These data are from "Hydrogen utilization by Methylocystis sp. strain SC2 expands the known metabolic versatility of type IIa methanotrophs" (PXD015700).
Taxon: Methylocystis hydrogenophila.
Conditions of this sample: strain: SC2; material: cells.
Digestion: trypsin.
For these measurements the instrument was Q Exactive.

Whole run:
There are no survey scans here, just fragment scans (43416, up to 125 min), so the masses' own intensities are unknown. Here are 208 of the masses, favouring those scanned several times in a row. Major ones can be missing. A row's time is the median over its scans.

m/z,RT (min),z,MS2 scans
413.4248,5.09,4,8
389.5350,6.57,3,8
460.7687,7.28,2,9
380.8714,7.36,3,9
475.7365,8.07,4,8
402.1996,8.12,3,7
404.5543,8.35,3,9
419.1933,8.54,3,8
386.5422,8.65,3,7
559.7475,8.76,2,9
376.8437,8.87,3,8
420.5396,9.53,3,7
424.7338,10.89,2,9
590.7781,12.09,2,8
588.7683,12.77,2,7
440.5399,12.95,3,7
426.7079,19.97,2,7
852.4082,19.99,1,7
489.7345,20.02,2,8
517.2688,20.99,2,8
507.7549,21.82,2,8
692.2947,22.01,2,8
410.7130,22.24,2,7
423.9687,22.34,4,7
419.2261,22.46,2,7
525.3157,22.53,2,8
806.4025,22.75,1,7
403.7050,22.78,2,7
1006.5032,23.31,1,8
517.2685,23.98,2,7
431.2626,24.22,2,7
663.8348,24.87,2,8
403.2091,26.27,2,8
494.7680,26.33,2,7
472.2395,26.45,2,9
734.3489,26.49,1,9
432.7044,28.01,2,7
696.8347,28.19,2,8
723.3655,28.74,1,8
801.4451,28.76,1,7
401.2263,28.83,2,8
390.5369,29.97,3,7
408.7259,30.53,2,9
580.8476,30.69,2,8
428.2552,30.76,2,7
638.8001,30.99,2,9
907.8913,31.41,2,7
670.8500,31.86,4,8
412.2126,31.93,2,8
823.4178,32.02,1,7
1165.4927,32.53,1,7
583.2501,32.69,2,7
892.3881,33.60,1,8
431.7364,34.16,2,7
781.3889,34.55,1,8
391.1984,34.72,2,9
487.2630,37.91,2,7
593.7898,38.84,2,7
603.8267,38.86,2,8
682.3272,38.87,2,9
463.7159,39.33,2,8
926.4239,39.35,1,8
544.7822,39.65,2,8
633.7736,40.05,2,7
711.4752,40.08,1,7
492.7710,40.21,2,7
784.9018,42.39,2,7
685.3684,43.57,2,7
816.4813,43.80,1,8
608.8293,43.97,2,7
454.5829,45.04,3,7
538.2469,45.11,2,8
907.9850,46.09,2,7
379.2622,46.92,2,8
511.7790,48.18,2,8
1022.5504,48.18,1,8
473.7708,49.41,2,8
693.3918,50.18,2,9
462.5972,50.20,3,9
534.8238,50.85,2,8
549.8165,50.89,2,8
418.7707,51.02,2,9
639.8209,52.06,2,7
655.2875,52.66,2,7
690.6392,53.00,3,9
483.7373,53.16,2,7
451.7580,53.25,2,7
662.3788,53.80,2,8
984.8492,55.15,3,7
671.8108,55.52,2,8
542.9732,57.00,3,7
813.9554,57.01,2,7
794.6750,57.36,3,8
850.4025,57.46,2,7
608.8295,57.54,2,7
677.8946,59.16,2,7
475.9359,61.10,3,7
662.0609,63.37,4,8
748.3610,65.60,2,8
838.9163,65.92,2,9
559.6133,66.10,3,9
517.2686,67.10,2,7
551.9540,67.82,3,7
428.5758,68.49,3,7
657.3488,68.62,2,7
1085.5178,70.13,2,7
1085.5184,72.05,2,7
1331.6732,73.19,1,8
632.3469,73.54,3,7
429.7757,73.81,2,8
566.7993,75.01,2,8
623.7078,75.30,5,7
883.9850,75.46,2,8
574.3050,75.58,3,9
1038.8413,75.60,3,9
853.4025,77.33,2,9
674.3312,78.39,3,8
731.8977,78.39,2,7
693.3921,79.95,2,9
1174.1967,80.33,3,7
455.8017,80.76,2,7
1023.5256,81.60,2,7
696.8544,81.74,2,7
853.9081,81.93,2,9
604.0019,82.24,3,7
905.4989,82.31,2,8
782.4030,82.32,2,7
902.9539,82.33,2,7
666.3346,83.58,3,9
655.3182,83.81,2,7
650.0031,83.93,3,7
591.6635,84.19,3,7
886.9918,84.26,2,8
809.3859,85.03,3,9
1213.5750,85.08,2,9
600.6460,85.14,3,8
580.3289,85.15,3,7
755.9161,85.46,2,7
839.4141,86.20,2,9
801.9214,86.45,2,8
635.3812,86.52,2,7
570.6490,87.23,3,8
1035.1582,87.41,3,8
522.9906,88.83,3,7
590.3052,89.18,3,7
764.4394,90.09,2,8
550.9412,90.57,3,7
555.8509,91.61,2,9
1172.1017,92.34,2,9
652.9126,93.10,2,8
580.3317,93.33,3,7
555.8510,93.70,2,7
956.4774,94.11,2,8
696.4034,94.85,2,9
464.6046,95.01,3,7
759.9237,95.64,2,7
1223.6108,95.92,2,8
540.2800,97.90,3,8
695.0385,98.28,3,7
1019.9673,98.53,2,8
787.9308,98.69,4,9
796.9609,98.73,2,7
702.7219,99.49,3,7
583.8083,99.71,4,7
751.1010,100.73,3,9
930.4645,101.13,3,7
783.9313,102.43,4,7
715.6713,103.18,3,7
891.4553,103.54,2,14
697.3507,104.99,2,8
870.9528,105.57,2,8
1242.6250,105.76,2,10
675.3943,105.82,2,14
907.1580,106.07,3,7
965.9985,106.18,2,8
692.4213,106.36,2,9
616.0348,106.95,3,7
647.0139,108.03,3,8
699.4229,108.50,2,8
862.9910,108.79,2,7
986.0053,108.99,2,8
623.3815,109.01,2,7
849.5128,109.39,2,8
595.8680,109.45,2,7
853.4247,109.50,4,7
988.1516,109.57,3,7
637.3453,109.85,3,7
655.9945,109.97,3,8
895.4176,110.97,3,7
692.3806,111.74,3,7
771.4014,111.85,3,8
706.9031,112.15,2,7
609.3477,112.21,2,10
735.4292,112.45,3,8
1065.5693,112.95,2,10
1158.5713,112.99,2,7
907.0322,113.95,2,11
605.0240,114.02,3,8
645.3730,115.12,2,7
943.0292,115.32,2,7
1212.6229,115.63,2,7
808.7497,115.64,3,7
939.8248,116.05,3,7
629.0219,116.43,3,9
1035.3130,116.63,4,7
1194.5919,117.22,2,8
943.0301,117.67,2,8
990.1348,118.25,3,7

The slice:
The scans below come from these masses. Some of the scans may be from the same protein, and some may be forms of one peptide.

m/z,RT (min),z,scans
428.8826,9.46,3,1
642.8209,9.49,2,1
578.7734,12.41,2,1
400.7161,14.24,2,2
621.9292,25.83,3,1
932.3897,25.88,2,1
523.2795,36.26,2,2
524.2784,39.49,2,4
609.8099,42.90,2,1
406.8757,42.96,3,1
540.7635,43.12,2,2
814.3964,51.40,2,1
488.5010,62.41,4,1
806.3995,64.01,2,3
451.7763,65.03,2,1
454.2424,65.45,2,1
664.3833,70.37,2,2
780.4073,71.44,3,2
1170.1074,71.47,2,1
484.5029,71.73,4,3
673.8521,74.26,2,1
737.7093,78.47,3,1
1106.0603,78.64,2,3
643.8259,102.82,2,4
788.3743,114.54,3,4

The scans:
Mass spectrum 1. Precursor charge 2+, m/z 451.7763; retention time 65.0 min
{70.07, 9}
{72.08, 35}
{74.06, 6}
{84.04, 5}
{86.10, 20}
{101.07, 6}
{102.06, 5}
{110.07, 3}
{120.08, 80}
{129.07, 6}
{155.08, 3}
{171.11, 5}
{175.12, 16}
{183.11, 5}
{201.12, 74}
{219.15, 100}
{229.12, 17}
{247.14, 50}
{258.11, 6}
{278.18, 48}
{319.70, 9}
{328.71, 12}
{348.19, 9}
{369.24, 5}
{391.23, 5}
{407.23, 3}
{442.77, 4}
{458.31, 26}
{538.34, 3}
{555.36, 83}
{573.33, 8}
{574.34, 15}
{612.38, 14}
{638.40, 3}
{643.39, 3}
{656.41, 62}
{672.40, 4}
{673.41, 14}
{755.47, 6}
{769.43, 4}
Match: FVTPGILR
ID confidence: 99%
From: Histidine phosphatase family protein (F7D13_03900, A0ABX6EF26, Methylocystis rosea)
Labelled peaks: imm. P at 70.07 | imm. V at 72.08 | imm. T at 74.06 | imm. L/I at 86.10 | imm. F at 120.08 | internal-PG at 155.08 | internal-GI at 171.11 | y_1 at 175.12 | internal-VT-H2O at 183.11 | internal-VT at 201.12 | a_2 at 219.15 | b_2 at 247.14 | y_5²⁺ at 278.18 | y_6-H2O²⁺ at 319.70 | y_6²⁺ at 328.71 | b_3 at 348.19 | y_7-H2O²⁺ at 369.24 | parent-H2O²⁺ at 442.77 | y_4 at 458.31 | y_5-NH3 at 538.34 | y_5 at 555.36 | y_6-H2O at 638.40 | y_6 at 656.41 | y_7 at 755.47

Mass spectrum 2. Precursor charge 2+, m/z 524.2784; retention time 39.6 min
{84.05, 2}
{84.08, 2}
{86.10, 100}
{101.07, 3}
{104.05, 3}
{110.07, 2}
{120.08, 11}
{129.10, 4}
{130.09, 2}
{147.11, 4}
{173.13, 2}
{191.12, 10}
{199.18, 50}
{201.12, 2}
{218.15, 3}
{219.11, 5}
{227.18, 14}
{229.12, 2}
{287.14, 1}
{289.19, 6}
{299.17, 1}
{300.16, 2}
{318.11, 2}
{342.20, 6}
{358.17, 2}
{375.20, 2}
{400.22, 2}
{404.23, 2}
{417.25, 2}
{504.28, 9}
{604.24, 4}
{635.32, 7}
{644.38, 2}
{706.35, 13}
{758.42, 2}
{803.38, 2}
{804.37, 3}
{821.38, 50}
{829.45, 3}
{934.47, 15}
Match: unassigned

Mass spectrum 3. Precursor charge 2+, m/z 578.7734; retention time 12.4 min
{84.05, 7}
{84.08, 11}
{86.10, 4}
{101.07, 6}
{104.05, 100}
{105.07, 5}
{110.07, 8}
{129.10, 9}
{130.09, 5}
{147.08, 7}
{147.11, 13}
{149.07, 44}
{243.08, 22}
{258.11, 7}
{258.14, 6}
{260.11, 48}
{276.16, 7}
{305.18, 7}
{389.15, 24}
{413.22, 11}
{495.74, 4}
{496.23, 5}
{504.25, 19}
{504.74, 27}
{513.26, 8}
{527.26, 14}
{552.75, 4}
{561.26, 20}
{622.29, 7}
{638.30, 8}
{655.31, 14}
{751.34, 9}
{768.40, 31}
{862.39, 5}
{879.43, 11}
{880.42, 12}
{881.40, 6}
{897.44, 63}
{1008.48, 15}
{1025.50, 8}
Match: MQELQNHEK
ID confidence: 99%
From: DUF4175 domain-containing protein (F7D13_17235, A0ABX6ERY9, Methylocystis rosea)
Labelled peaks: imm. E-H2O at 84.05 | imm. K-NH3 at 84.08 | imm. L/I at 86.10 | imm. Q at 101.07 | imm. M at 104.05 | imm. H at 110.07 | y_1-H2O at 129.10 | y_1-NH3 at 130.09 | y_1 at 147.11 | b_2-NH3 at 243.08 | internal-QE at 258.11 | y_2-H2O at 258.14 | b_2 at 260.11 | y_2 at 276.16 | b_3 at 389.15 | y_3 at 413.22 | y_8-H2O²⁺ at 504.25 | y_8-NH3²⁺ at 504.74 | y_8²⁺ at 513.26 | y_4 at 527.26 | y_5-NH3 at 638.30 | y_5 at 655.31 | y_6 at 768.40 | y_7-H2O at 879.43 | y_7-NH3 at 880.42 | b_7 at 881.40 | y_7 at 897.44 | y_8-NH3 at 1008.48 | y_8 at 1025.50

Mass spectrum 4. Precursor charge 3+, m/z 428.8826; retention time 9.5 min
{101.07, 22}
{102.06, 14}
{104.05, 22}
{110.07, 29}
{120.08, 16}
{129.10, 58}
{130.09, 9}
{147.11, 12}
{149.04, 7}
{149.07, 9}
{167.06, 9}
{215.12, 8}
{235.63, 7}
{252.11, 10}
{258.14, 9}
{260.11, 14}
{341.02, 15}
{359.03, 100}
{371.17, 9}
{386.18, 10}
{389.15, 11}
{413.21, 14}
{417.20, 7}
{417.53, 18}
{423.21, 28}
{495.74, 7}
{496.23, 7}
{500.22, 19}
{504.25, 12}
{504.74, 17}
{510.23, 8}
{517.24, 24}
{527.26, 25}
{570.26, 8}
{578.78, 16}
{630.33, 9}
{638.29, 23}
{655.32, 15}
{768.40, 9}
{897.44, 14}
Compared with scan 3, this peptide measures about 128.09 Da heavier. The peaks in common include that scan's y_1, y_3, y_4, y_5, y_6 and y_7. Moved by the same mass: that scan's b_3 to 517.24 (b_4 here).
Match: KMQELQNHEK
ID confidence: 99%
From: DUF4175 domain-containing protein (F7D13_17235, A0ABX6ERY9, Methylocystis rosea)
Labelled peaks: imm. Q at 101.07 | imm. E at 102.06 | imm. M at 104.05 | imm. H at 110.07 | y_1-H2O at 129.10 | y_1-NH3 at 130.09 | y_1 at 147.11 | internal-NH at 252.11 | y_2-H2O at 258.14 | internal-MQ at 260.11 | b_3-NH3 at 371.17 | internal-MQE at 389.15 | y_3 at 413.21 | parent-NH3³⁺ at 423.21 | b_4-NH3 at 500.22 | y_8-H2O²⁺ at 504.25 | y_8-NH3²⁺ at 504.74 | y_4-NH3 at 510.23 | b_4 at 517.24 | y_4 at 527.26 | y_9-NH3²⁺ at 570.26 | y_9²⁺ at 578.78 | b_5 at 630.33 | y_5-NH3 at 638.29 | y_5 at 655.32 | y_6 at 768.40 | y_7 at 897.44

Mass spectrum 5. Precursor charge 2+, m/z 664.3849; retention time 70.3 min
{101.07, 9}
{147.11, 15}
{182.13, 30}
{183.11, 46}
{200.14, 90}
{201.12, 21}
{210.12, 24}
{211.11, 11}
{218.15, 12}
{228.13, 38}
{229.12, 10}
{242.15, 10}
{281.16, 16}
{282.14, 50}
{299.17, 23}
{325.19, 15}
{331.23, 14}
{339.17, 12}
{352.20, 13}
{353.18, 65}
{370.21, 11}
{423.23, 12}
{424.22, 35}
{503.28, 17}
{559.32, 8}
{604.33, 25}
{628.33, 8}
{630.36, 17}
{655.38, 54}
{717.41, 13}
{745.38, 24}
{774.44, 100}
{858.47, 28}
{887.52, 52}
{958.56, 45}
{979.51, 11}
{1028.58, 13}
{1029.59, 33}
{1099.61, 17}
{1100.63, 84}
Match: QVAAALGLTGDLAK
ID confidence: 99%
From: Succinate--CoA ligase [ADP-forming] subunit beta (sucC, A0A3G8M0X0, Methylocystis rosea)
Labelled peaks: a_1 at 101.07 | y_1 at 147.11 | a_2 at 200.14 | y_2-NH3 at 201.12 | b_2-H2O at 210.12 | b_2-NH3 at 211.11 | y_2 at 218.15 | b_2 at 228.13 | internal-DL at 229.12 | internal-VAA at 242.15 | b_3-H2O at 281.16 | b_3-NH3 at 282.14 | b_3 at 299.17 | y_3 at 331.23 | b_4-H2O at 352.20 | b_4-NH3 at 353.18 | b_4 at 370.21 | b_5-H2O at 423.23 | b_5-NH3 at 424.22 | y_5 at 503.28 | y_6 at 604.33 | parent-H2O²⁺ at 655.38 | y_7 at 717.41 | y_8 at 774.44 | y_9 at 887.52 | y_10 at 958.56 | b_11-H2O at 979.51 | y_11 at 1029.59 | y_12 at 1100.63

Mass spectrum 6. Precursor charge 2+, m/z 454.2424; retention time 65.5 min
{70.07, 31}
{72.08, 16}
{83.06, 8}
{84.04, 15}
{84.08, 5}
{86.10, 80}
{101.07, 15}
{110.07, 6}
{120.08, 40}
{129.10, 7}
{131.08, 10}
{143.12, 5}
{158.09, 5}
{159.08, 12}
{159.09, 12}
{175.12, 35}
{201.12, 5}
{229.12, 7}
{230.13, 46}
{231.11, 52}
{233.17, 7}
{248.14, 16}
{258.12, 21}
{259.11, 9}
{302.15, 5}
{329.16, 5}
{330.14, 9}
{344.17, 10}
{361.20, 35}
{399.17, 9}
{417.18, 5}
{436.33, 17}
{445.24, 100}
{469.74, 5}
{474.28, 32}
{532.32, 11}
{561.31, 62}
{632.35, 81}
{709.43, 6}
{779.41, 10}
Match: QFASWLR
ID confidence: 85%
Next best: QFASLWR (prob. 10%)
From: Integrase (LMG27198_43290, A0A9W6GY97, Methylocystis echinoides)
Labelled peaks for the first candidate: imm. Q-NH3 at 84.04 | imm. L/I at 86.10 | a_1 at 101.07 | imm. F at 120.08 | internal-AS-CO at 131.08 | y_1-NH3 at 158.09 | internal-AS at 159.08 | imm. W at 159.09 | y_1 at 175.12 | a_2 at 248.14 | b_2-H2O at 258.12 | b_2-NH3 at 259.11 | b_3-H2O at 329.16 | b_3-NH3 at 330.14 | b_4-NH3 at 417.18 | parent-H2O²⁺ at 445.24 | y_3 at 474.28 | y_4 at 561.31 | y_5 at 632.35 | y_6 at 779.41

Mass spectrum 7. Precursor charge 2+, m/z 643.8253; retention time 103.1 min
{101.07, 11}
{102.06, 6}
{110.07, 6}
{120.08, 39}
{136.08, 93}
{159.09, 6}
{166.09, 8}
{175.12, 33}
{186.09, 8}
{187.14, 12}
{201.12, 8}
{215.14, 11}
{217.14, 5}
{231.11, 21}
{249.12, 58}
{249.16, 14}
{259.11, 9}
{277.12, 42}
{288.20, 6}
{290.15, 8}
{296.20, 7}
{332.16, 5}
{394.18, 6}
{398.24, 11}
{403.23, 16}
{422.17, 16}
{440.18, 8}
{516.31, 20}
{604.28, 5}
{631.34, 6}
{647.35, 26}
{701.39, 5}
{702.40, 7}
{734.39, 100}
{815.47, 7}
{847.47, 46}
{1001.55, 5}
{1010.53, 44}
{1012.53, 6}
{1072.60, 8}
Match: EFYLSMLIDR
ID confidence: 99%
From: Succinate--CoA ligase [ADP-forming] subunit beta (sucC, A0A3G8M0X0, Methylocystis rosea)
Labelled peaks: a_1 at 102.06 | imm. F at 120.08 | imm. Y at 136.08 | y_1 at 175.12 | internal-LS at 201.12 | a_2 at 249.12 | b_2-H2O at 259.11 | b_2 at 277.12 | y_2 at 290.15 | internal-LSM at 332.16 | y_3 at 403.23 | b_3-H2O at 422.17 | b_3 at 440.18 | y_4 at 516.31 | y_5 at 647.35 | y_6 at 734.39 | y_7 at 847.47 | y_8 at 1010.53

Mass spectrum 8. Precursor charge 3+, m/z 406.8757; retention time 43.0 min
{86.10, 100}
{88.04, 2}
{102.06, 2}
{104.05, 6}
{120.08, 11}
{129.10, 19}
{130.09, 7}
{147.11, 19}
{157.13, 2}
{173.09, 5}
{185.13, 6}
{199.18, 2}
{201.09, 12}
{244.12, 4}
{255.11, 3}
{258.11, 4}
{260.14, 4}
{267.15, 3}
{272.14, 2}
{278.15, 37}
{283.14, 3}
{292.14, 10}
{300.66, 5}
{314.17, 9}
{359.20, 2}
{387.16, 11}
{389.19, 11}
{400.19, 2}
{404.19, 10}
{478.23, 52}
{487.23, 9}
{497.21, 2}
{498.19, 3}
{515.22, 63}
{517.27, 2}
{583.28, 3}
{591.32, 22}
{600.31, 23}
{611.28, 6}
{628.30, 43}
Match: DRDQLIAEMK
ID confidence: 99%
From: DUF4175 domain-containing protein (F7D13_17235, A0ABX6ERY9, Methylocystis rosea)
Labelled peaks: imm. L/I at 86.10 | a_1 at 88.04 | imm. E at 102.06 | imm. M at 104.05 | y_1-H2O at 129.10 | y_1-NH3 at 130.09 | y_1 at 147.11 | internal-IA-CO at 157.13 | internal-AE-CO at 173.09 | internal-IA at 185.13 | internal-AE at 201.09 | b_2-NH3 at 255.11 | b_4²⁺ at 258.11 | y_2-H2O at 260.14 | b_2 at 272.14 | y_2 at 278.15 | internal-IAE at 314.17 | b_3 at 387.16 | y_3-H2O at 389.19 | internal-RDQ at 400.19 | y_4 at 478.23 | a_4 at 487.23 | b_4-H2O at 497.21 | b_4-NH3 at 498.19 | b_4 at 515.22 | y_5 at 591.32 | a_5 at 600.31 | b_5-NH3 at 611.28 | b_5 at 628.30

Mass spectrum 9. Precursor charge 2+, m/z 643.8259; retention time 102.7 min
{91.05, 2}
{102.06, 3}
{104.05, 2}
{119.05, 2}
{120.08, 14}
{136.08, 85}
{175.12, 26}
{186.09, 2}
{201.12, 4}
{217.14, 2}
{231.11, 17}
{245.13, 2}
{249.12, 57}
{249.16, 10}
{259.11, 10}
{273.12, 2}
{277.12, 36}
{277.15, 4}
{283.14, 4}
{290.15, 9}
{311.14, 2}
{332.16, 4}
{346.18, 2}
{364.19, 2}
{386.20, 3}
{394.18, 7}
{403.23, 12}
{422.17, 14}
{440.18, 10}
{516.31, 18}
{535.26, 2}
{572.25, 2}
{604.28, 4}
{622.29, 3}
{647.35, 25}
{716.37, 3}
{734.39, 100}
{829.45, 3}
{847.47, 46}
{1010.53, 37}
Same precursor as scan 7 and at about the same time. Shared peaks include scan 7's y_1, y_2, y_3, y_4, y_5, y_6, y_7 and y_8.
Match: EFYLSMLIDR
ID confidence: 99%
From: Succinate--CoA ligase [ADP-forming] subunit beta (sucC, A0A3G8M0X0, Methylocystis rosea)
Labelled peaks: a_1 at 102.06 | imm. M at 104.05 | imm. F at 120.08 | imm. Y at 136.08 | y_1 at 175.12 | internal-LS at 201.12 | internal-ML-CO at 217.14 | internal-ML at 245.13 | a_2 at 249.12 | internal-YL-CO at 249.16 | b_2-H2O at 259.11 | y_2-NH3 at 273.12 | b_2 at 277.12 | internal-YL at 277.15 | internal-FY-CO at 283.14 | y_2 at 290.15 | internal-FY at 311.14 | internal-LSM at 332.16 | internal-YLS-H2O at 346.18 | internal-YLS at 364.19 | y_3-NH3 at 386.20 | y_3 at 403.23 | b_3-H2O at 422.17 | b_3 at 440.18 | y_4 at 516.31 | b_4-H2O at 535.26 | b_5-H2O at 622.29 | y_5 at 647.35 | y_6-H2O at 716.37 | y_6 at 734.39 | y_7-H2O at 829.45 | y_7 at 847.47 | y_8 at 1010.53

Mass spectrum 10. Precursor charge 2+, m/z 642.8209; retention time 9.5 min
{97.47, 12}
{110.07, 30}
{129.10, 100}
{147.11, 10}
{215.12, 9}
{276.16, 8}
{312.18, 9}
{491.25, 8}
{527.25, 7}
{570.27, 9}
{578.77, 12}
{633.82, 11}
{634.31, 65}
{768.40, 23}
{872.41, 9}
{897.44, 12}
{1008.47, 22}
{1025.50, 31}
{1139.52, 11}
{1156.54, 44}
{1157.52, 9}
Same neutral mass as scan 4, in a different charge state and at about the same time. Shared peaks include scan 4's y_1, y_4, y_6, y_7 and y_9²⁺.
Match: KMQELQNHEK
ID confidence: 99%
From: DUF4175 domain-containing protein (F7D13_17235, A0ABX6ERY9, Methylocystis rosea)
Labelled peaks: imm. H at 110.07 | y_1-H2O at 129.10 | y_1 at 147.11 | y_2 at 276.16 | y_4 at 527.25 | y_9-NH3²⁺ at 570.27 | y_9²⁺ at 578.77 | parent-H2O²⁺ at 633.82 | parent-NH3²⁺ at 634.31 | y_6 at 768.40 | b_7 at 872.41 | y_7 at 897.44 | y_8-NH3 at 1008.47 | y_8 at 1025.50 | y_9-NH3 at 1139.52 | y_9 at 1156.54

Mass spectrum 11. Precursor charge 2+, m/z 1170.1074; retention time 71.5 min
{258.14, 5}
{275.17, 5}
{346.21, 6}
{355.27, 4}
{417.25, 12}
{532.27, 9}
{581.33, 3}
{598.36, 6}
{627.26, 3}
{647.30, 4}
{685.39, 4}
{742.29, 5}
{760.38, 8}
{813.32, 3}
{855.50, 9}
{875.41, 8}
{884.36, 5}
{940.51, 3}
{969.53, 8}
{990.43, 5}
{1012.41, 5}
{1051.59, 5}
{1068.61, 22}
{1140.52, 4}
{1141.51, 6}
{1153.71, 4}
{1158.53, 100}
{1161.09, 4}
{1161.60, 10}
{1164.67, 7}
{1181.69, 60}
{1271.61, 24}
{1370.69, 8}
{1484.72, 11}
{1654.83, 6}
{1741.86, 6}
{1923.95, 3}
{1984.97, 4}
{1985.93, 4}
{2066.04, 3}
Match: KIINESGLNVIPADDLDDAAQK
ID confidence: 99%
From: Succinate--CoA ligase [ADP-forming] subunit beta (sucC, A0A3G8M0X0, Methylocystis rosea)
Labelled peaks: y_2-NH3 at 258.14 | y_2 at 275.17 | y_3 at 346.21 | b_3 at 355.27 | y_4 at 417.25 | y_5 at 532.27 | b_5-NH3 at 581.33 | b_5 at 598.36 | internal-PADDLD at 627.26 | y_6 at 647.30 | b_6 at 685.39 | y_7 at 760.38 | b_8 at 855.50 | y_8 at 875.41 | b_9 at 969.53 | y_9 at 990.43 | b_10-NH3 at 1051.59 | b_10 at 1068.61 | y_11-H2O at 1140.52 | y_11-H2O 13C at 1141.51 | y_11 at 1158.53 | parent-H2O²⁺ at 1161.09 | parent-NH3²⁺ at 1161.60 | b_11-NH3 at 1164.67 | b_11 at 1181.69 | y_12 at 1271.61 | y_13 at 1370.69 | y_14 at 1484.72 | y_16 at 1654.83 | y_17 at 1741.86

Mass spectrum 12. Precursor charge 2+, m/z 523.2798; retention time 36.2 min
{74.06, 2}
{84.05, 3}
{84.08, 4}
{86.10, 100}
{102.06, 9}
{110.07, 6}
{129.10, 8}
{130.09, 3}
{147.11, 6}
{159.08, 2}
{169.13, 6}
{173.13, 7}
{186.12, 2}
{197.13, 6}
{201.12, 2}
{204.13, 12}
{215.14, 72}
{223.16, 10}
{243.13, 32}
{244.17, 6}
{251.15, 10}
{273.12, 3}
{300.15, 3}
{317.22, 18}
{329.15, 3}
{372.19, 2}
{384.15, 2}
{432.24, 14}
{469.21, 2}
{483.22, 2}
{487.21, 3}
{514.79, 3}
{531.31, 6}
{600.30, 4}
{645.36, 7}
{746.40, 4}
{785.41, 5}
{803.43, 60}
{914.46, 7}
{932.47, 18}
Match: LEGTNVDLGK
ID confidence: 99%
From: Succinate--CoA ligase [ADP-forming] subunit beta (sucC, A0A3G8M0X0, Methylocystis rosea)
Labelled peaks: imm. T at 74.06 | imm. E-H2O at 84.05 | imm. K-NH3 at 84.08 | imm. L/I at 86.10 | imm. E at 102.06 | y_1-H2O at 129.10 | y_1-NH3 at 130.09 | y_1 at 147.11 | internal-GT at 159.08 | y_2-H2O at 186.12 | y_2 at 204.13 | a_2 at 215.14 | b_2 at 243.13 | internal-GTN at 273.12 | b_3 at 300.15 | y_3 at 317.22 | internal-NVD at 329.15 | internal-GTNV at 372.19 | y_4 at 432.24 | y_5 at 531.31 | y_6 at 645.36 | y_7 at 746.40 | y_8-H2O at 785.41 | y_8 at 803.43 | y_9-H2O at 914.46 | y_9 at 932.47

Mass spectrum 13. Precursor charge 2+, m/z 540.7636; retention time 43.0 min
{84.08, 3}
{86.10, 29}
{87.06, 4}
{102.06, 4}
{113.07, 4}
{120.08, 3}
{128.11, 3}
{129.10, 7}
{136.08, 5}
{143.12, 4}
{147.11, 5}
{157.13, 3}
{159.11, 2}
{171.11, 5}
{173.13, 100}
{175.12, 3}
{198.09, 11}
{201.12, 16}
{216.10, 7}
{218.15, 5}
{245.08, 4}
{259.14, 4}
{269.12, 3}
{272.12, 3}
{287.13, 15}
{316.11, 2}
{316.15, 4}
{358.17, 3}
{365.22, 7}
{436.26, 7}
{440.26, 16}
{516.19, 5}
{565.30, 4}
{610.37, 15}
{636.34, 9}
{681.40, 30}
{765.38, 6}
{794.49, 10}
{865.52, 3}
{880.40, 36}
Match: SIDEAEAFAK
ID confidence: 99%
From: Succinate--CoA ligase [ADP-forming] subunit beta (sucC, A0A3G8M0X0, Methylocystis rosea)
Labelled peaks: imm. K-NH3 at 84.08 | imm. L/I at 86.10 | imm. E at 102.06 | imm. F at 120.08 | y_1-H2O at 129.10 | y_1 at 147.11 | a_2 at 173.13 | b_2 at 201.12 | y_2 at 218.15 | internal-DE at 245.08 | internal-AEA at 272.12 | internal-DEA at 316.11 | b_3 at 316.15 | y_3 at 365.22 | y_4 at 436.26 | y_5 at 565.30 | y_6 at 636.34 | y_7 at 765.38 | y_8 at 880.40

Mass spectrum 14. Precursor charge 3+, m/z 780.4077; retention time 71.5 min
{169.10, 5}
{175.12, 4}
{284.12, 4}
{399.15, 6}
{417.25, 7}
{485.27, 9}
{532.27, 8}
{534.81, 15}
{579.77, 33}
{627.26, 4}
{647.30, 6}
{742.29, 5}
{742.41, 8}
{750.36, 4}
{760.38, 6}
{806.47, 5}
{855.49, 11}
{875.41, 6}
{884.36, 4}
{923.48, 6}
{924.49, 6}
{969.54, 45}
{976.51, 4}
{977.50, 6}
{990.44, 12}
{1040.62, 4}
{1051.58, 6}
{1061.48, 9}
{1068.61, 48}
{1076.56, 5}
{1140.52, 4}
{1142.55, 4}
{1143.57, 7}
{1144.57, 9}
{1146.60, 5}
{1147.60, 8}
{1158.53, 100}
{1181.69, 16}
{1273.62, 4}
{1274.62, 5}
The same neutral mass as scan 11, at another charge and at about the same time. The peaks in common include scan 11's b_11, y_4, y_5, y_6, y_7, y_8, y_9 and y_11.
Match: KIINESGLNVIPADDLDDAAQK
ID confidence: 99%
From: Succinate--CoA ligase [ADP-forming] subunit beta (sucC, A0A3G8M0X0, Methylocystis rosea)
Labelled peaks: internal-PA at 169.10 | internal-PAD at 284.12 | internal-PADD at 399.15 | y_4 at 417.25 | b_9²⁺ at 485.27 | y_5 at 532.27 | b_10²⁺ at 534.81 | y_11²⁺ at 579.77 | internal-PADDLD at 627.26 | y_6 at 647.30 | b_7 at 742.41 | y_7 at 760.38 | b_8 at 855.49 | y_8 at 875.41 | b_9 at 969.54 | y_9 at 990.44 | b_10-NH3 at 1051.58 | y_10 at 1061.48 | b_10 at 1068.61 | y_11-H2O at 1140.52 | y_11 at 1158.53 | b_11 at 1181.69

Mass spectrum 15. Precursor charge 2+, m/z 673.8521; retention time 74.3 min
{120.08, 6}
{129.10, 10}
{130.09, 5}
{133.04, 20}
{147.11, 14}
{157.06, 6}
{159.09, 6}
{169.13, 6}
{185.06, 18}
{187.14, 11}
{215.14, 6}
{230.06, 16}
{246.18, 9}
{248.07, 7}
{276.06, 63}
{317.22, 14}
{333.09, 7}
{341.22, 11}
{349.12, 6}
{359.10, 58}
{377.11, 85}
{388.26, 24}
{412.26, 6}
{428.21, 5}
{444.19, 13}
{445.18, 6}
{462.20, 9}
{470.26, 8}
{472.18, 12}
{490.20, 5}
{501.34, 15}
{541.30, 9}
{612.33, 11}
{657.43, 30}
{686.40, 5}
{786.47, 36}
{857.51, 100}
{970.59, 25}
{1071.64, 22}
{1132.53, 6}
Match: C[+57.0215]DTIAEGVIAAVK
ID confidence: 99%
From: Succinate--CoA ligase [ADP-forming] subunit beta (sucC, A0A3G8M0X0, Methylocystis rosea)
Labelled peaks: y_1-H2O at 129.10 | y_1-NH3 at 130.09 | a_1 at 133.04 | y_1 at 147.11 | internal-TI-CO at 187.14 | internal-TI at 215.14 | y_2 at 246.18 | a_2 at 248.07 | b_2 at 276.06 | y_3 at 317.22 | internal-GVIA at 341.22 | a_3 at 349.12 | b_3-H2O at 359.10 | b_3 at 377.11 | y_4 at 388.26 | a_4 at 462.20 | b_4-H2O at 472.18 | b_4 at 490.20 | y_5 at 501.34 | y_7 at 657.43 | y_8 at 786.47 | y_9 at 857.51 | y_10 at 970.59 | y_11 at 1071.64

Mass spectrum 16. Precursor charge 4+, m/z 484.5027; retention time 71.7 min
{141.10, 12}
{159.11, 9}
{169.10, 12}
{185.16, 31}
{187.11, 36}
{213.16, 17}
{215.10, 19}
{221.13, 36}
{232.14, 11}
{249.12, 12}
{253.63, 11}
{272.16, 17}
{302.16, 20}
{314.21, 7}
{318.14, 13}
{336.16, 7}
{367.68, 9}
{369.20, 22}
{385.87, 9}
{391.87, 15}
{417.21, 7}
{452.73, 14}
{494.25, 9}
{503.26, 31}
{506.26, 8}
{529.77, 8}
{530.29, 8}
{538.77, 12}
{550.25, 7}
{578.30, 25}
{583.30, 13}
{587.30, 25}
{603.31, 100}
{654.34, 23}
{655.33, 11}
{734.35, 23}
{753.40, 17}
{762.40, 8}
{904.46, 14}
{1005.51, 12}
Match: IVTFSVDPATGLMPHHGR
ID confidence: 99%
From: Succinate--CoA ligase [ADP-forming] subunit beta (sucC, A0A3G8M0X0, Methylocystis rosea)
Labelled peaks: internal-PA-CO at 141.10 | internal-SV-CO at 159.11 | internal-PA at 169.10 | a_2 at 185.16 | internal-SV at 187.11 | b_2 at 213.16 | internal-VD at 215.10 | internal-TF-CO at 221.13 | y_2 at 232.14 | internal-TF at 249.12 | y_4²⁺ at 253.63 | internal-TGL at 272.16 | y_5²⁺ at 302.16 | b_3 at 314.21 | internal-TFS-H2O at 318.14 | internal-TFS at 336.16 | y_6²⁺ at 367.68 | y_3 at 369.20 | y_11³⁺ at 391.87 | y_8²⁺ at 452.73 | y_9-H2O²⁺ at 494.25 | y_9²⁺ at 503.26 | y_4 at 506.26 | y_10-H2O²⁺ at 529.77 | b_5-H2O at 530.29 | y_10²⁺ at 538.77 | y_11-H2O²⁺ at 578.30 | y_11²⁺ at 587.30 | y_5 at 603.31 | y_6 at 734.35 | b_7 at 762.40 | y_8 at 904.46 | y_9 at 1005.51

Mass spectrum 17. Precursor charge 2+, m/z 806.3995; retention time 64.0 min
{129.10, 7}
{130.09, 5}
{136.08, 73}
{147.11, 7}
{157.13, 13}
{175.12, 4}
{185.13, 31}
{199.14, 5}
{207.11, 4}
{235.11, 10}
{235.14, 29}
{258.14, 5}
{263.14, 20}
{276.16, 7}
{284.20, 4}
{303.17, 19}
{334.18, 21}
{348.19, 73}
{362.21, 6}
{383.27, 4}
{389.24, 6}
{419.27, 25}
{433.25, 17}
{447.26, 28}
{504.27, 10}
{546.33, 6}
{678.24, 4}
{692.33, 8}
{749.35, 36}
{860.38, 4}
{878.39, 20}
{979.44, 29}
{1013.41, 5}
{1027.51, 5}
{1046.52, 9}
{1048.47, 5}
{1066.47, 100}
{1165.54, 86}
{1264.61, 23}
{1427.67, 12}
Match: IAYVVSTEGGMDIEK
ID confidence: 99%
From: Succinate--CoA ligase [ADP-forming] subunit beta (sucC, A0A3G8M0X0, Methylocystis rosea)
Labelled peaks: y_1-H2O at 129.10 | y_1-NH3 at 130.09 | imm. Y at 136.08 | y_1 at 147.11 | a_2 at 157.13 | b_2 at 185.13 | internal-VV at 199.14 | internal-AY-CO at 207.11 | internal-AY at 235.11 | internal-YV-CO at 235.14 | y_2-H2O at 258.14 | internal-YV at 263.14 | y_2 at 276.16 | internal-AYV at 334.18 | b_3 at 348.19 | internal-YVV at 362.21 | y_3 at 389.24 | a_4 at 419.27 | internal-AYVV at 433.25 | b_4 at 447.26 | y_4 at 504.27 | b_5 at 546.33 | y_6 at 692.33 | y_7 at 749.35 | y_8-H2O at 860.38 | y_8 at 878.39 | y_9 at 979.44 | y_10-H2O at 1048.47 | y_10 at 1066.47 | y_11 at 1165.54 | y_12 at 1264.61 | y_13 at 1427.67

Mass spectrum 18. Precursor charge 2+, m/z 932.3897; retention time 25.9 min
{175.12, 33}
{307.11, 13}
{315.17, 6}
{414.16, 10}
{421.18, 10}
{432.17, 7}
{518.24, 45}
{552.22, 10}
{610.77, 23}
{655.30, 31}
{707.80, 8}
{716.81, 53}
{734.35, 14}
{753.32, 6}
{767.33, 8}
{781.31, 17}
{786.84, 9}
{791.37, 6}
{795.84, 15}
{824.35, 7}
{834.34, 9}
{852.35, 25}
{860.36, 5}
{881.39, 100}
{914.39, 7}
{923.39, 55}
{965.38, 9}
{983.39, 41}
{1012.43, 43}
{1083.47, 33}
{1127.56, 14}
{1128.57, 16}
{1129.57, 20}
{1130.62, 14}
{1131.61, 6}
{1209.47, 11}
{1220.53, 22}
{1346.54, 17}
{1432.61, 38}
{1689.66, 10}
Match: GSEGTPDHAMPEHPMDR
ID confidence: 99%
From: DUF4175 domain-containing protein (F7D13_17235, A0ABX6ERY9, Methylocystis rosea)
Labelled peaks: y_1 at 175.12 | b_5-H2O at 414.16 | y_3 at 421.18 | b_5 at 432.17 | y_4 at 518.24 | internal-PDHAM at 552.22 | y_10²⁺ at 610.77 | y_5 at 655.30 | y_12-H2O²⁺ at 707.80 | y_12²⁺ at 716.81 | a_8 at 753.32 | y_13²⁺ at 767.33 | b_8 at 781.31 | y_14-H2O²⁺ at 786.84 | y_14²⁺ at 795.84 | a_9 at 824.35 | b_9-H2O at 834.34 | b_9 at 852.35 | y_15²⁺ at 860.36 | y_7 at 881.39 | parent-H2O²⁺ at 923.39 | b_10-H2O at 965.38 | b_10 at 983.39 | y_8 at 1012.43 | y_9 at 1083.47 | b_12 at 1209.47 | y_10 at 1220.53 | b_13 at 1346.54 | y_12 at 1432.61 | b_16 at 1689.66

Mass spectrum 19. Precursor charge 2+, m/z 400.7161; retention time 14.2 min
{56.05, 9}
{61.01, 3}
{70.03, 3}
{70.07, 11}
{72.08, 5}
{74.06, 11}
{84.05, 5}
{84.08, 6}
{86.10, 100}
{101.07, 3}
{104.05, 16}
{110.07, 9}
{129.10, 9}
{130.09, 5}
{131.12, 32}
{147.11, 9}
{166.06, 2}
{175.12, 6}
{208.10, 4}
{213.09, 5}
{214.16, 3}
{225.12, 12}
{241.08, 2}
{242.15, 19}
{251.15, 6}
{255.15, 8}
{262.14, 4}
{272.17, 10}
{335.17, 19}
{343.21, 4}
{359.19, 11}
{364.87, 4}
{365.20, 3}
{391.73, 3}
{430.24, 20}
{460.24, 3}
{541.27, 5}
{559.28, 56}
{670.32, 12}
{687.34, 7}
Match: LQESAPR
ID confidence: 99%
From: DUF4175 domain-containing protein (F7D13_17235, A0ABX6ERY9, Methylocystis rosea)
Labelled peaks: imm. P at 70.07 | imm. E-H2O at 84.05 | imm. L/I at 86.10 | imm. Q at 101.07 | y_1 at 175.12 | a_2 at 214.16 | b_2-NH3 at 225.12 | b_2 at 242.15 | y_2-NH3 at 255.15 | y_2 at 272.17 | y_6-H2O²⁺ at 335.17 | y_3 at 343.21 | y_4 at 430.24 | y_5-H2O at 541.27 | y_5 at 559.28 | y_6-NH3 at 670.32 | y_6 at 687.34

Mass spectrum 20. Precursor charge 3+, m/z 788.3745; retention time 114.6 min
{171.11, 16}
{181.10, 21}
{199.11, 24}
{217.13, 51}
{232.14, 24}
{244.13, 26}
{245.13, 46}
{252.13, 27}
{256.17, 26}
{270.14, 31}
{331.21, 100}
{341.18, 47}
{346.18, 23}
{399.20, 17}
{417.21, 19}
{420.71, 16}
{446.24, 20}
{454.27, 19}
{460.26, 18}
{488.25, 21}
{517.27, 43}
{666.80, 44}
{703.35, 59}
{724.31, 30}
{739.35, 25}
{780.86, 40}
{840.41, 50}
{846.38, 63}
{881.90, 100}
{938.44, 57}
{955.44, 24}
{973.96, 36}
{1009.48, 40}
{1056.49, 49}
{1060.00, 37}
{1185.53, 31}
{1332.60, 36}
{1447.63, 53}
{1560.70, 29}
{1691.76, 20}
Match: FPTAALAMLDFETDHWADVGR
ID confidence: 99%
From: Histidine phosphatase family protein (F7D13_03900, A0ABX6EF26, Methylocystis rosea)
Labelled peaks: internal-PT-CO at 171.11 | internal-PT-H2O at 181.10 | internal-PT at 199.11 | a_2 at 217.13 | y_2 at 232.14 | internal-TAA at 244.13 | b_2 at 245.13 | internal-PTA-H2O at 252.13 | internal-AAL at 256.17 | internal-PTA at 270.14 | y_3 at 331.21 | internal-PTAA at 341.18 | b_3 at 346.18 | b_4-H2O at 399.20 | b_4 at 417.21 | y_7²⁺ at 420.71 | y_4 at 446.24 | internal-PTAAL at 454.27 | a_5 at 460.26 | b_5 at 488.25 | y_5 at 517.27 | y_11²⁺ at 666.80 | y_6 at 703.35 | y_12²⁺ at 724.31 | y_20³⁺ at 739.35 | y_13²⁺ at 780.86 | y_7 at 840.41 | y_14²⁺ at 846.38 | y_15²⁺ at 881.90 | y_16²⁺ at 938.44 | y_8 at 955.44 | y_17²⁺ at 973.96 | y_18²⁺ at 1009.48 | y_9 at 1056.49 | y_19²⁺ at 1060.00 | y_10 at 1185.53 | y_11 at 1332.60 | y_12 at 1447.63 | y_13 at 1560.70 | y_14 at 1691.76

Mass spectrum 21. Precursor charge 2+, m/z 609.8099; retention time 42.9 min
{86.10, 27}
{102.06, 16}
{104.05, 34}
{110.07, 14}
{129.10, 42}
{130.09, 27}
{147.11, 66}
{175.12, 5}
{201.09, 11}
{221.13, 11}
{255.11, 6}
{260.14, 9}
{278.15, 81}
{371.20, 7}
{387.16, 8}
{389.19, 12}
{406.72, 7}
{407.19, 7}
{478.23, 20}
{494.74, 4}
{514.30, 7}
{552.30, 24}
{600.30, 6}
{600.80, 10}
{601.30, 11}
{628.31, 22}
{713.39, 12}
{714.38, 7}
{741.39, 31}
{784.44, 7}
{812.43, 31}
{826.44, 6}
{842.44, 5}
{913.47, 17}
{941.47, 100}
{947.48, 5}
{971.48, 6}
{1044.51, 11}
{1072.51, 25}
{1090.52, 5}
The same neutral mass as scan 8, at another charge and at about the same time. Recurring here: that scan's b_3, b_5, y_1, y_2 and y_4.
Match: DRDQLIAEMK
ID confidence: 99%
From: DUF4175 domain-containing protein (F7D13_17235, A0ABX6ERY9, Methylocystis rosea)
Labelled peaks: imm. L/I at 86.10 | imm. E at 102.06 | imm. M at 104.05 | y_1-H2O at 129.10 | y_1-NH3 at 130.09 | y_1 at 147.11 | internal-AE at 201.09 | b_2-NH3 at 255.11 | y_2-H2O at 260.14 | y_2 at 278.15 | b_6²⁺ at 371.20 | b_3 at 387.16 | y_3-H2O at 389.19 | b_7²⁺ at 406.72 | y_3 at 407.19 | y_4 at 478.23 | y_9²⁺ at 552.30 | parent-H2O²⁺ at 600.80 | parent-NH3²⁺ at 601.30 | b_5 at 628.31 | a_6 at 713.39 | b_6 at 741.39 | a_7 at 784.44 | b_7 at 812.43 | a_8 at 913.47 | b_8 at 941.47 | y_8 at 947.48 | a_9 at 1044.51 | b_9 at 1072.51
Probable co-eluting peptide: TFEQAEPELR/2 at m/z 610.30, with y_1 at 175.12 | y_4 at 514.30 | y_6 at 714.38 | y_7 at 842.44 | y_8 at 971.48

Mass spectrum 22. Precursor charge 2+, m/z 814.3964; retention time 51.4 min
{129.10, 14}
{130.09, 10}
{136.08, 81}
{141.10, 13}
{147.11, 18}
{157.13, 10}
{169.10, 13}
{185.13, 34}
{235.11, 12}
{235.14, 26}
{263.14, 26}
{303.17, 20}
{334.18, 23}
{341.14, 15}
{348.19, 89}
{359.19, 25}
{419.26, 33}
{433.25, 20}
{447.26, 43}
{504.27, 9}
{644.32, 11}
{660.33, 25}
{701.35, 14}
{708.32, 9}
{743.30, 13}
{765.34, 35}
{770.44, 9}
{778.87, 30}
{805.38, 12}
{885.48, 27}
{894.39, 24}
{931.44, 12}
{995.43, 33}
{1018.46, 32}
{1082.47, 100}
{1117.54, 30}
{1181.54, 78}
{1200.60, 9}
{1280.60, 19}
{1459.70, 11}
Against scan 17, this peptide measures about 15.99 Da heavier. Recurring here: scan 17's b_2, b_3, b_4, y_1 and y_4. Moved by the same mass: that scan's y_6 to 708.32, y_7 to 765.34, y_8 to 894.39, y_9 to 995.43, y_10 to 1082.47.
Match: IAYVVSTEGGM[+15.9949]DIEK
ID confidence: 99%
From: Succinate--CoA ligase [ADP-forming] subunit beta (sucC, A0A3G8M0X0, Methylocystis rosea)
Labelled peaks: y_1-H2O at 129.10 | y_1-NH3 at 130.09 | imm. Y at 136.08 | y_1 at 147.11 | a_2 at 157.13 | b_2 at 185.13 | internal-AY at 235.11 | internal-YV-CO at 235.14 | internal-YV at 263.14 | internal-AYV at 334.18 | b_3 at 348.19 | a_4 at 419.26 | internal-AYVV at 433.25 | b_4 at 447.26 | y_4 at 504.27 | y_6-CH4SO at 644.32 | y_7-CH4SO at 701.35 | y_6 at 708.32 | y_7 at 765.34 | y_8 at 894.39 | y_9-CH4SO at 931.44 | y_9 at 995.43 | y_10-CH4SO at 1018.46 | y_10 at 1082.47 | y_11-CH4SO at 1117.54 | y_11 at 1181.54 | y_12 at 1280.60

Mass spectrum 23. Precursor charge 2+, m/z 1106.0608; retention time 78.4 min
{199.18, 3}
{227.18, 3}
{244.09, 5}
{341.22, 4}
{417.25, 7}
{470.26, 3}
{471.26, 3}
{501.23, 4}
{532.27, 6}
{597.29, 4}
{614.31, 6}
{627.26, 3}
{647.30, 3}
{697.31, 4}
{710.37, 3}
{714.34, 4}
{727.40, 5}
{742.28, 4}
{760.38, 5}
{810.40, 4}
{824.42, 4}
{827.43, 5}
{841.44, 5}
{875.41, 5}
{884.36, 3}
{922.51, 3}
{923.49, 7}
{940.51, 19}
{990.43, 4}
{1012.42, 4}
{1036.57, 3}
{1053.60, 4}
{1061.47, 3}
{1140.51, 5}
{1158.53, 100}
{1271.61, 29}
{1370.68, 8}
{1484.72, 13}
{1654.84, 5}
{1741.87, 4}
Against scan 11, this peptide measures about 128.09 Da lighter. Recurring here: scan 11's y_8, y_9, y_11, y_12, y_13, y_14, y_16 and y_17. Shifted by that mass: that scan's b_3 to 227.18 (b_2 here), b_5 to 470.26 (b_4 here), b_8 to 727.40 (b_7 here), b_9 to 841.44 (b_8 here), b_10 to 940.51 (b_9 here).
Match: IINESGLNVIPADDLDDAAQK
ID confidence: 99%
From: Succinate--CoA ligase [ADP-forming] subunit beta (sucC, A0A3G8M0X0, Methylocystis rosea)
Labelled peaks: a_2 at 199.18 | b_2 at 227.18 | internal-NE at 244.09 | b_3 at 341.22 | y_4 at 417.25 | b_4 at 470.26 | y_5 at 532.27 | b_6-NH3 at 597.29 | b_6 at 614.31 | internal-PADDLD at 627.26 | y_6 at 647.30 | b_7-NH3 at 710.37 | b_7 at 727.40 | y_7 at 760.38 | b_8-NH3 at 824.42 | b_8 at 841.44 | y_8 at 875.41 | b_9-H2O at 922.51 | b_9-NH3 at 923.49 | b_9 at 940.51 | y_9 at 990.43 | b_10-NH3 at 1036.57 | b_10 at 1053.60 | y_10 at 1061.47 | y_11-H2O at 1140.51 | y_11 at 1158.53 | y_12 at 1271.61 | y_13 at 1370.68 | y_14 at 1484.72 | y_16 at 1654.84 | y_17 at 1741.87

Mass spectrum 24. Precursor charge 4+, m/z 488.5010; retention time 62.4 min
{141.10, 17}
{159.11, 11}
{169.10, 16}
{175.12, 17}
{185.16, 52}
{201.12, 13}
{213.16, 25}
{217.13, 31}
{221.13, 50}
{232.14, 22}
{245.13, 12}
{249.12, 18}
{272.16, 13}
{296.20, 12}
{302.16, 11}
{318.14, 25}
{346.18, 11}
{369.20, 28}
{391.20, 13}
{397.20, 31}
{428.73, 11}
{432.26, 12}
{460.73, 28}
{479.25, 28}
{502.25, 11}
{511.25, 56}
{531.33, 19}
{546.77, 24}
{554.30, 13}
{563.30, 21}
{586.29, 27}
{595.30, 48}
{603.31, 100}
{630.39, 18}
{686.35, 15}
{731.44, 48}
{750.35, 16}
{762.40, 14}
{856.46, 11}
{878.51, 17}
Relative to scan 16, the neutral mass is about 15.99 Da heavier. Shared peaks include scan 16's b_2, b_7, y_2, y_3 and y_5. Moved by the same mass, divided by the ion's charge: that scan's y_6 to 750.35, y_8²⁺ to 460.73, y_9²⁺ to 511.25, y_10²⁺ to 546.77, y_11²⁺ to 595.30.
Match: IVTFSVDPATGLM[+15.9949]PHHGR
ID confidence: 99%
From: Succinate--CoA ligase [ADP-forming] subunit beta (sucC, A0A3G8M0X0, Methylocystis rosea)
Labelled peaks: internal-PA-CO at 141.10 | internal-PA at 169.10 | y_1 at 175.12 | a_2 at 185.16 | internal-VT at 201.12 | b_2 at 213.16 | internal-TF-CO at 221.13 | y_2 at 232.14 | internal-TF at 249.12 | internal-TGL at 272.16 | b_3-H2O at 296.20 | y_3 at 369.20 | y_11³⁺ at 397.20 | y_8-CH4SO²⁺ at 428.73 | y_8²⁺ at 460.73 | y_9-CH4SO²⁺ at 479.25 | y_9-H2O²⁺ at 502.25 | y_9²⁺ at 511.25 | y_10²⁺ at 546.77 | y_11-CH4SO²⁺ at 563.30 | y_11²⁺ at 595.30 | y_5 at 603.31 | y_6-CH4SO at 686.35 | y_6 at 750.35 | b_7 at 762.40 | y_8-CH4SO at 856.46

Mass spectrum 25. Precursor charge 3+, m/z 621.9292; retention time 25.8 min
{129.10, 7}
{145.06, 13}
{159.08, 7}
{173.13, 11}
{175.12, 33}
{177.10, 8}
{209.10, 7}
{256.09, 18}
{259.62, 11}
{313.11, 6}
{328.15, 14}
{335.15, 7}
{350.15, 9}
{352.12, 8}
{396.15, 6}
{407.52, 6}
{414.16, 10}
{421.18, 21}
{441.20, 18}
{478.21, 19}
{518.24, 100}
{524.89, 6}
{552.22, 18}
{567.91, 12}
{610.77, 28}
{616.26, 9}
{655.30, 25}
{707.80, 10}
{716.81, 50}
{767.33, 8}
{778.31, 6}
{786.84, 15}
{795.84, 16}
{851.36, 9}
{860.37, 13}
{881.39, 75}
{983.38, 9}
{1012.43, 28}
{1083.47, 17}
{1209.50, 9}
The same neutral mass as scan 18, in a different charge state and at about the same time. Shared peaks include scan 18's y_7, y_8, y_9, y_10²⁺, y_12²⁺, y_13²⁺, y_14²⁺ and y_15²⁺.
Match: GSEGTPDHAMPEHPMDR
ID confidence: 99%
From: DUF4175 domain-containing protein (F7D13_17235, A0ABX6ERY9, Methylocystis rosea)
Labelled peaks: b_2 at 145.06 | internal-GT at 159.08 | y_1 at 175.12 | internal-HA at 209.10 | b_3-H2O at 256.09 | y_4²⁺ at 259.62 | b_4-H2O at 313.11 | y_5²⁺ at 328.15 | internal-PDH at 350.15 | b_5-H2O at 414.16 | y_3 at 421.18 | y_7²⁺ at 441.20 | y_4 at 518.24 | internal-PDHAM at 552.22 | y_10²⁺ at 610.77 | y_5 at 655.30 | y_12-H2O²⁺ at 707.80 | y_12²⁺ at 716.81 | y_13²⁺ at 767.33 | y_14-H2O²⁺ at 786.84 | y_14²⁺ at 795.84 | y_15-H2O²⁺ at 851.36 | y_15²⁺ at 860.37 | y_7 at 881.39 | b_10 at 983.38 | y_8 at 1012.43 | y_9 at 1083.47 | b_12 at 1209.50

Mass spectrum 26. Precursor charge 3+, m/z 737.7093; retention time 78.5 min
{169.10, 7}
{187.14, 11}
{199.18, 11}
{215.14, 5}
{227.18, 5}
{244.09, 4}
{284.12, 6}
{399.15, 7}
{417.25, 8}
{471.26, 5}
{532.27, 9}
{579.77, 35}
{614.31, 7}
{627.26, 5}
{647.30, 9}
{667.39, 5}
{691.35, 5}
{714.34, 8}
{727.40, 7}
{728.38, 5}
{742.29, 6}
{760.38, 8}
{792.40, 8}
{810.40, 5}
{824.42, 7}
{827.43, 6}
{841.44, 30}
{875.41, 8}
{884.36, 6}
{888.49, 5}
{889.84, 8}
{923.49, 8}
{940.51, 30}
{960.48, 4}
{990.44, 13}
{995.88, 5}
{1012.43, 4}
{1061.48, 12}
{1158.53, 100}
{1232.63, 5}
Same neutral mass as scan 23, at another charge and at about the same time. The peaks in common include that scan's y_4, y_5, y_6, y_7, y_8, y_9, y_10 and y_11.
Match: IINESGLNVIPADDLDDAAQK
ID confidence: 99%
From: Succinate--CoA ligase [ADP-forming] subunit beta (sucC, A0A3G8M0X0, Methylocystis rosea)
Labelled peaks: internal-PA at 169.10 | a_2 at 199.18 | b_2 at 227.18 | internal-NE at 244.09 | internal-PAD at 284.12 | internal-PADD at 399.15 | y_4 at 417.25 | y_5 at 532.27 | y_11²⁺ at 579.77 | b_6 at 614.31 | internal-PADDLD at 627.26 | y_6 at 647.30 | b_7 at 727.40 | y_7 at 760.38 | b_8-NH3 at 824.42 | b_8 at 841.44 | y_8 at 875.41 | b_9-NH3 at 923.49 | b_9 at 940.51 | y_9 at 990.44 | y_10 at 1061.48 | y_11 at 1158.53

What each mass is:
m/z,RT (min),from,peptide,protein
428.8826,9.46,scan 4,KMQELQNHEK,DUF4175 domain-containing protein (A0ABX6ERY9)
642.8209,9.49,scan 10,KMQELQNHEK,DUF4175 domain-containing protein (A0ABX6ERY9)
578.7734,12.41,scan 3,MQELQNHEK,DUF4175 domain-containing protein (A0ABX6ERY9)
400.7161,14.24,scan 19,LQESAPR,DUF4175 domain-containing protein (A0ABX6ERY9)
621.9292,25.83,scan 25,GSEGTPDHAMPEHPMDR,DUF4175 domain-containing protein (A0ABX6ERY9)
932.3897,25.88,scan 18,GSEGTPDHAMPEHPMDR,DUF4175 domain-containing protein (A0ABX6ERY9)
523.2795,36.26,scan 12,LEGTNVDLGK,sucC
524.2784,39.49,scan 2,not assigned,-
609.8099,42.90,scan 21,DRDQLIAEMK,DUF4175 domain-containing protein (A0ABX6ERY9)
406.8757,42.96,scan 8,DRDQLIAEMK,DUF4175 domain-containing protein (A0ABX6ERY9)
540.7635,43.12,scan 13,SIDEAEAFAK,sucC
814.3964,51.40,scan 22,IAYVVSTEGGM[+15.9949]DIEK,sucC
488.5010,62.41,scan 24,IVTFSVDPATGLM[+15.9949]PHHGR,sucC
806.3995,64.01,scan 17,IAYVVSTEGGMDIEK,sucC
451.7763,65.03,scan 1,FVTPGILR,Histidine phosphatase family protein (A0ABX6EF26)
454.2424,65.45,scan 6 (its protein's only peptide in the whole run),QFASWLR,Integrase (A0A9W6GY97) (rests on one peptide)
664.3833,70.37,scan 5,QVAAALGLTGDLAK,sucC
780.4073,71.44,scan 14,KIINESGLNVIPADDLDDAAQK,sucC
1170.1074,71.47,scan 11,KIINESGLNVIPADDLDDAAQK,sucC
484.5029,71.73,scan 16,IVTFSVDPATGLMPHHGR,sucC
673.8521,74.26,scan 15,C[+57.0215]DTIAEGVIAAVK,sucC
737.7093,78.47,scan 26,IINESGLNVIPADDLDDAAQK,sucC
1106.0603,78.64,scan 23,IINESGLNVIPADDLDDAAQK,sucC
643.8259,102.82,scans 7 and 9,EFYLSMLIDR,sucC
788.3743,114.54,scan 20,FPTAALAMLDFETDHWADVGR,Histidine phosphatase family protein (A0ABX6EF26)

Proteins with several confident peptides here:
- Scans 1 and 20: 2 peptides of Histidine phosphatase family protein (F7D13_03900, A0ABX6EF26, Methylocystis rosea). These scans cover residues 135-155 and 163-170 of its 178 residues.
- Scans 3, 4, 8, 10, 18, 19, 21 and 25: 5 peptides of DUF4175 domain-containing protein (F7D13_17235, A0ABX6ERY9, Methylocystis rosea). These scans cover residues 47-56, 63-72 and 88-111 of its 111 residues.
- Scans 5, 7, 9, 11, 12, 13, 14, 15, 16, 17, 22, 23, 24 and 26: 9 peptides of Succinate--CoA ligase [ADP-forming] subunit beta (sucC, A0A3G8M0X0, Methylocystis rosea). These scans cover residues 75-84, 117-126, 131-145, 154-185, 335-347 and 359-390 of its 398 residues.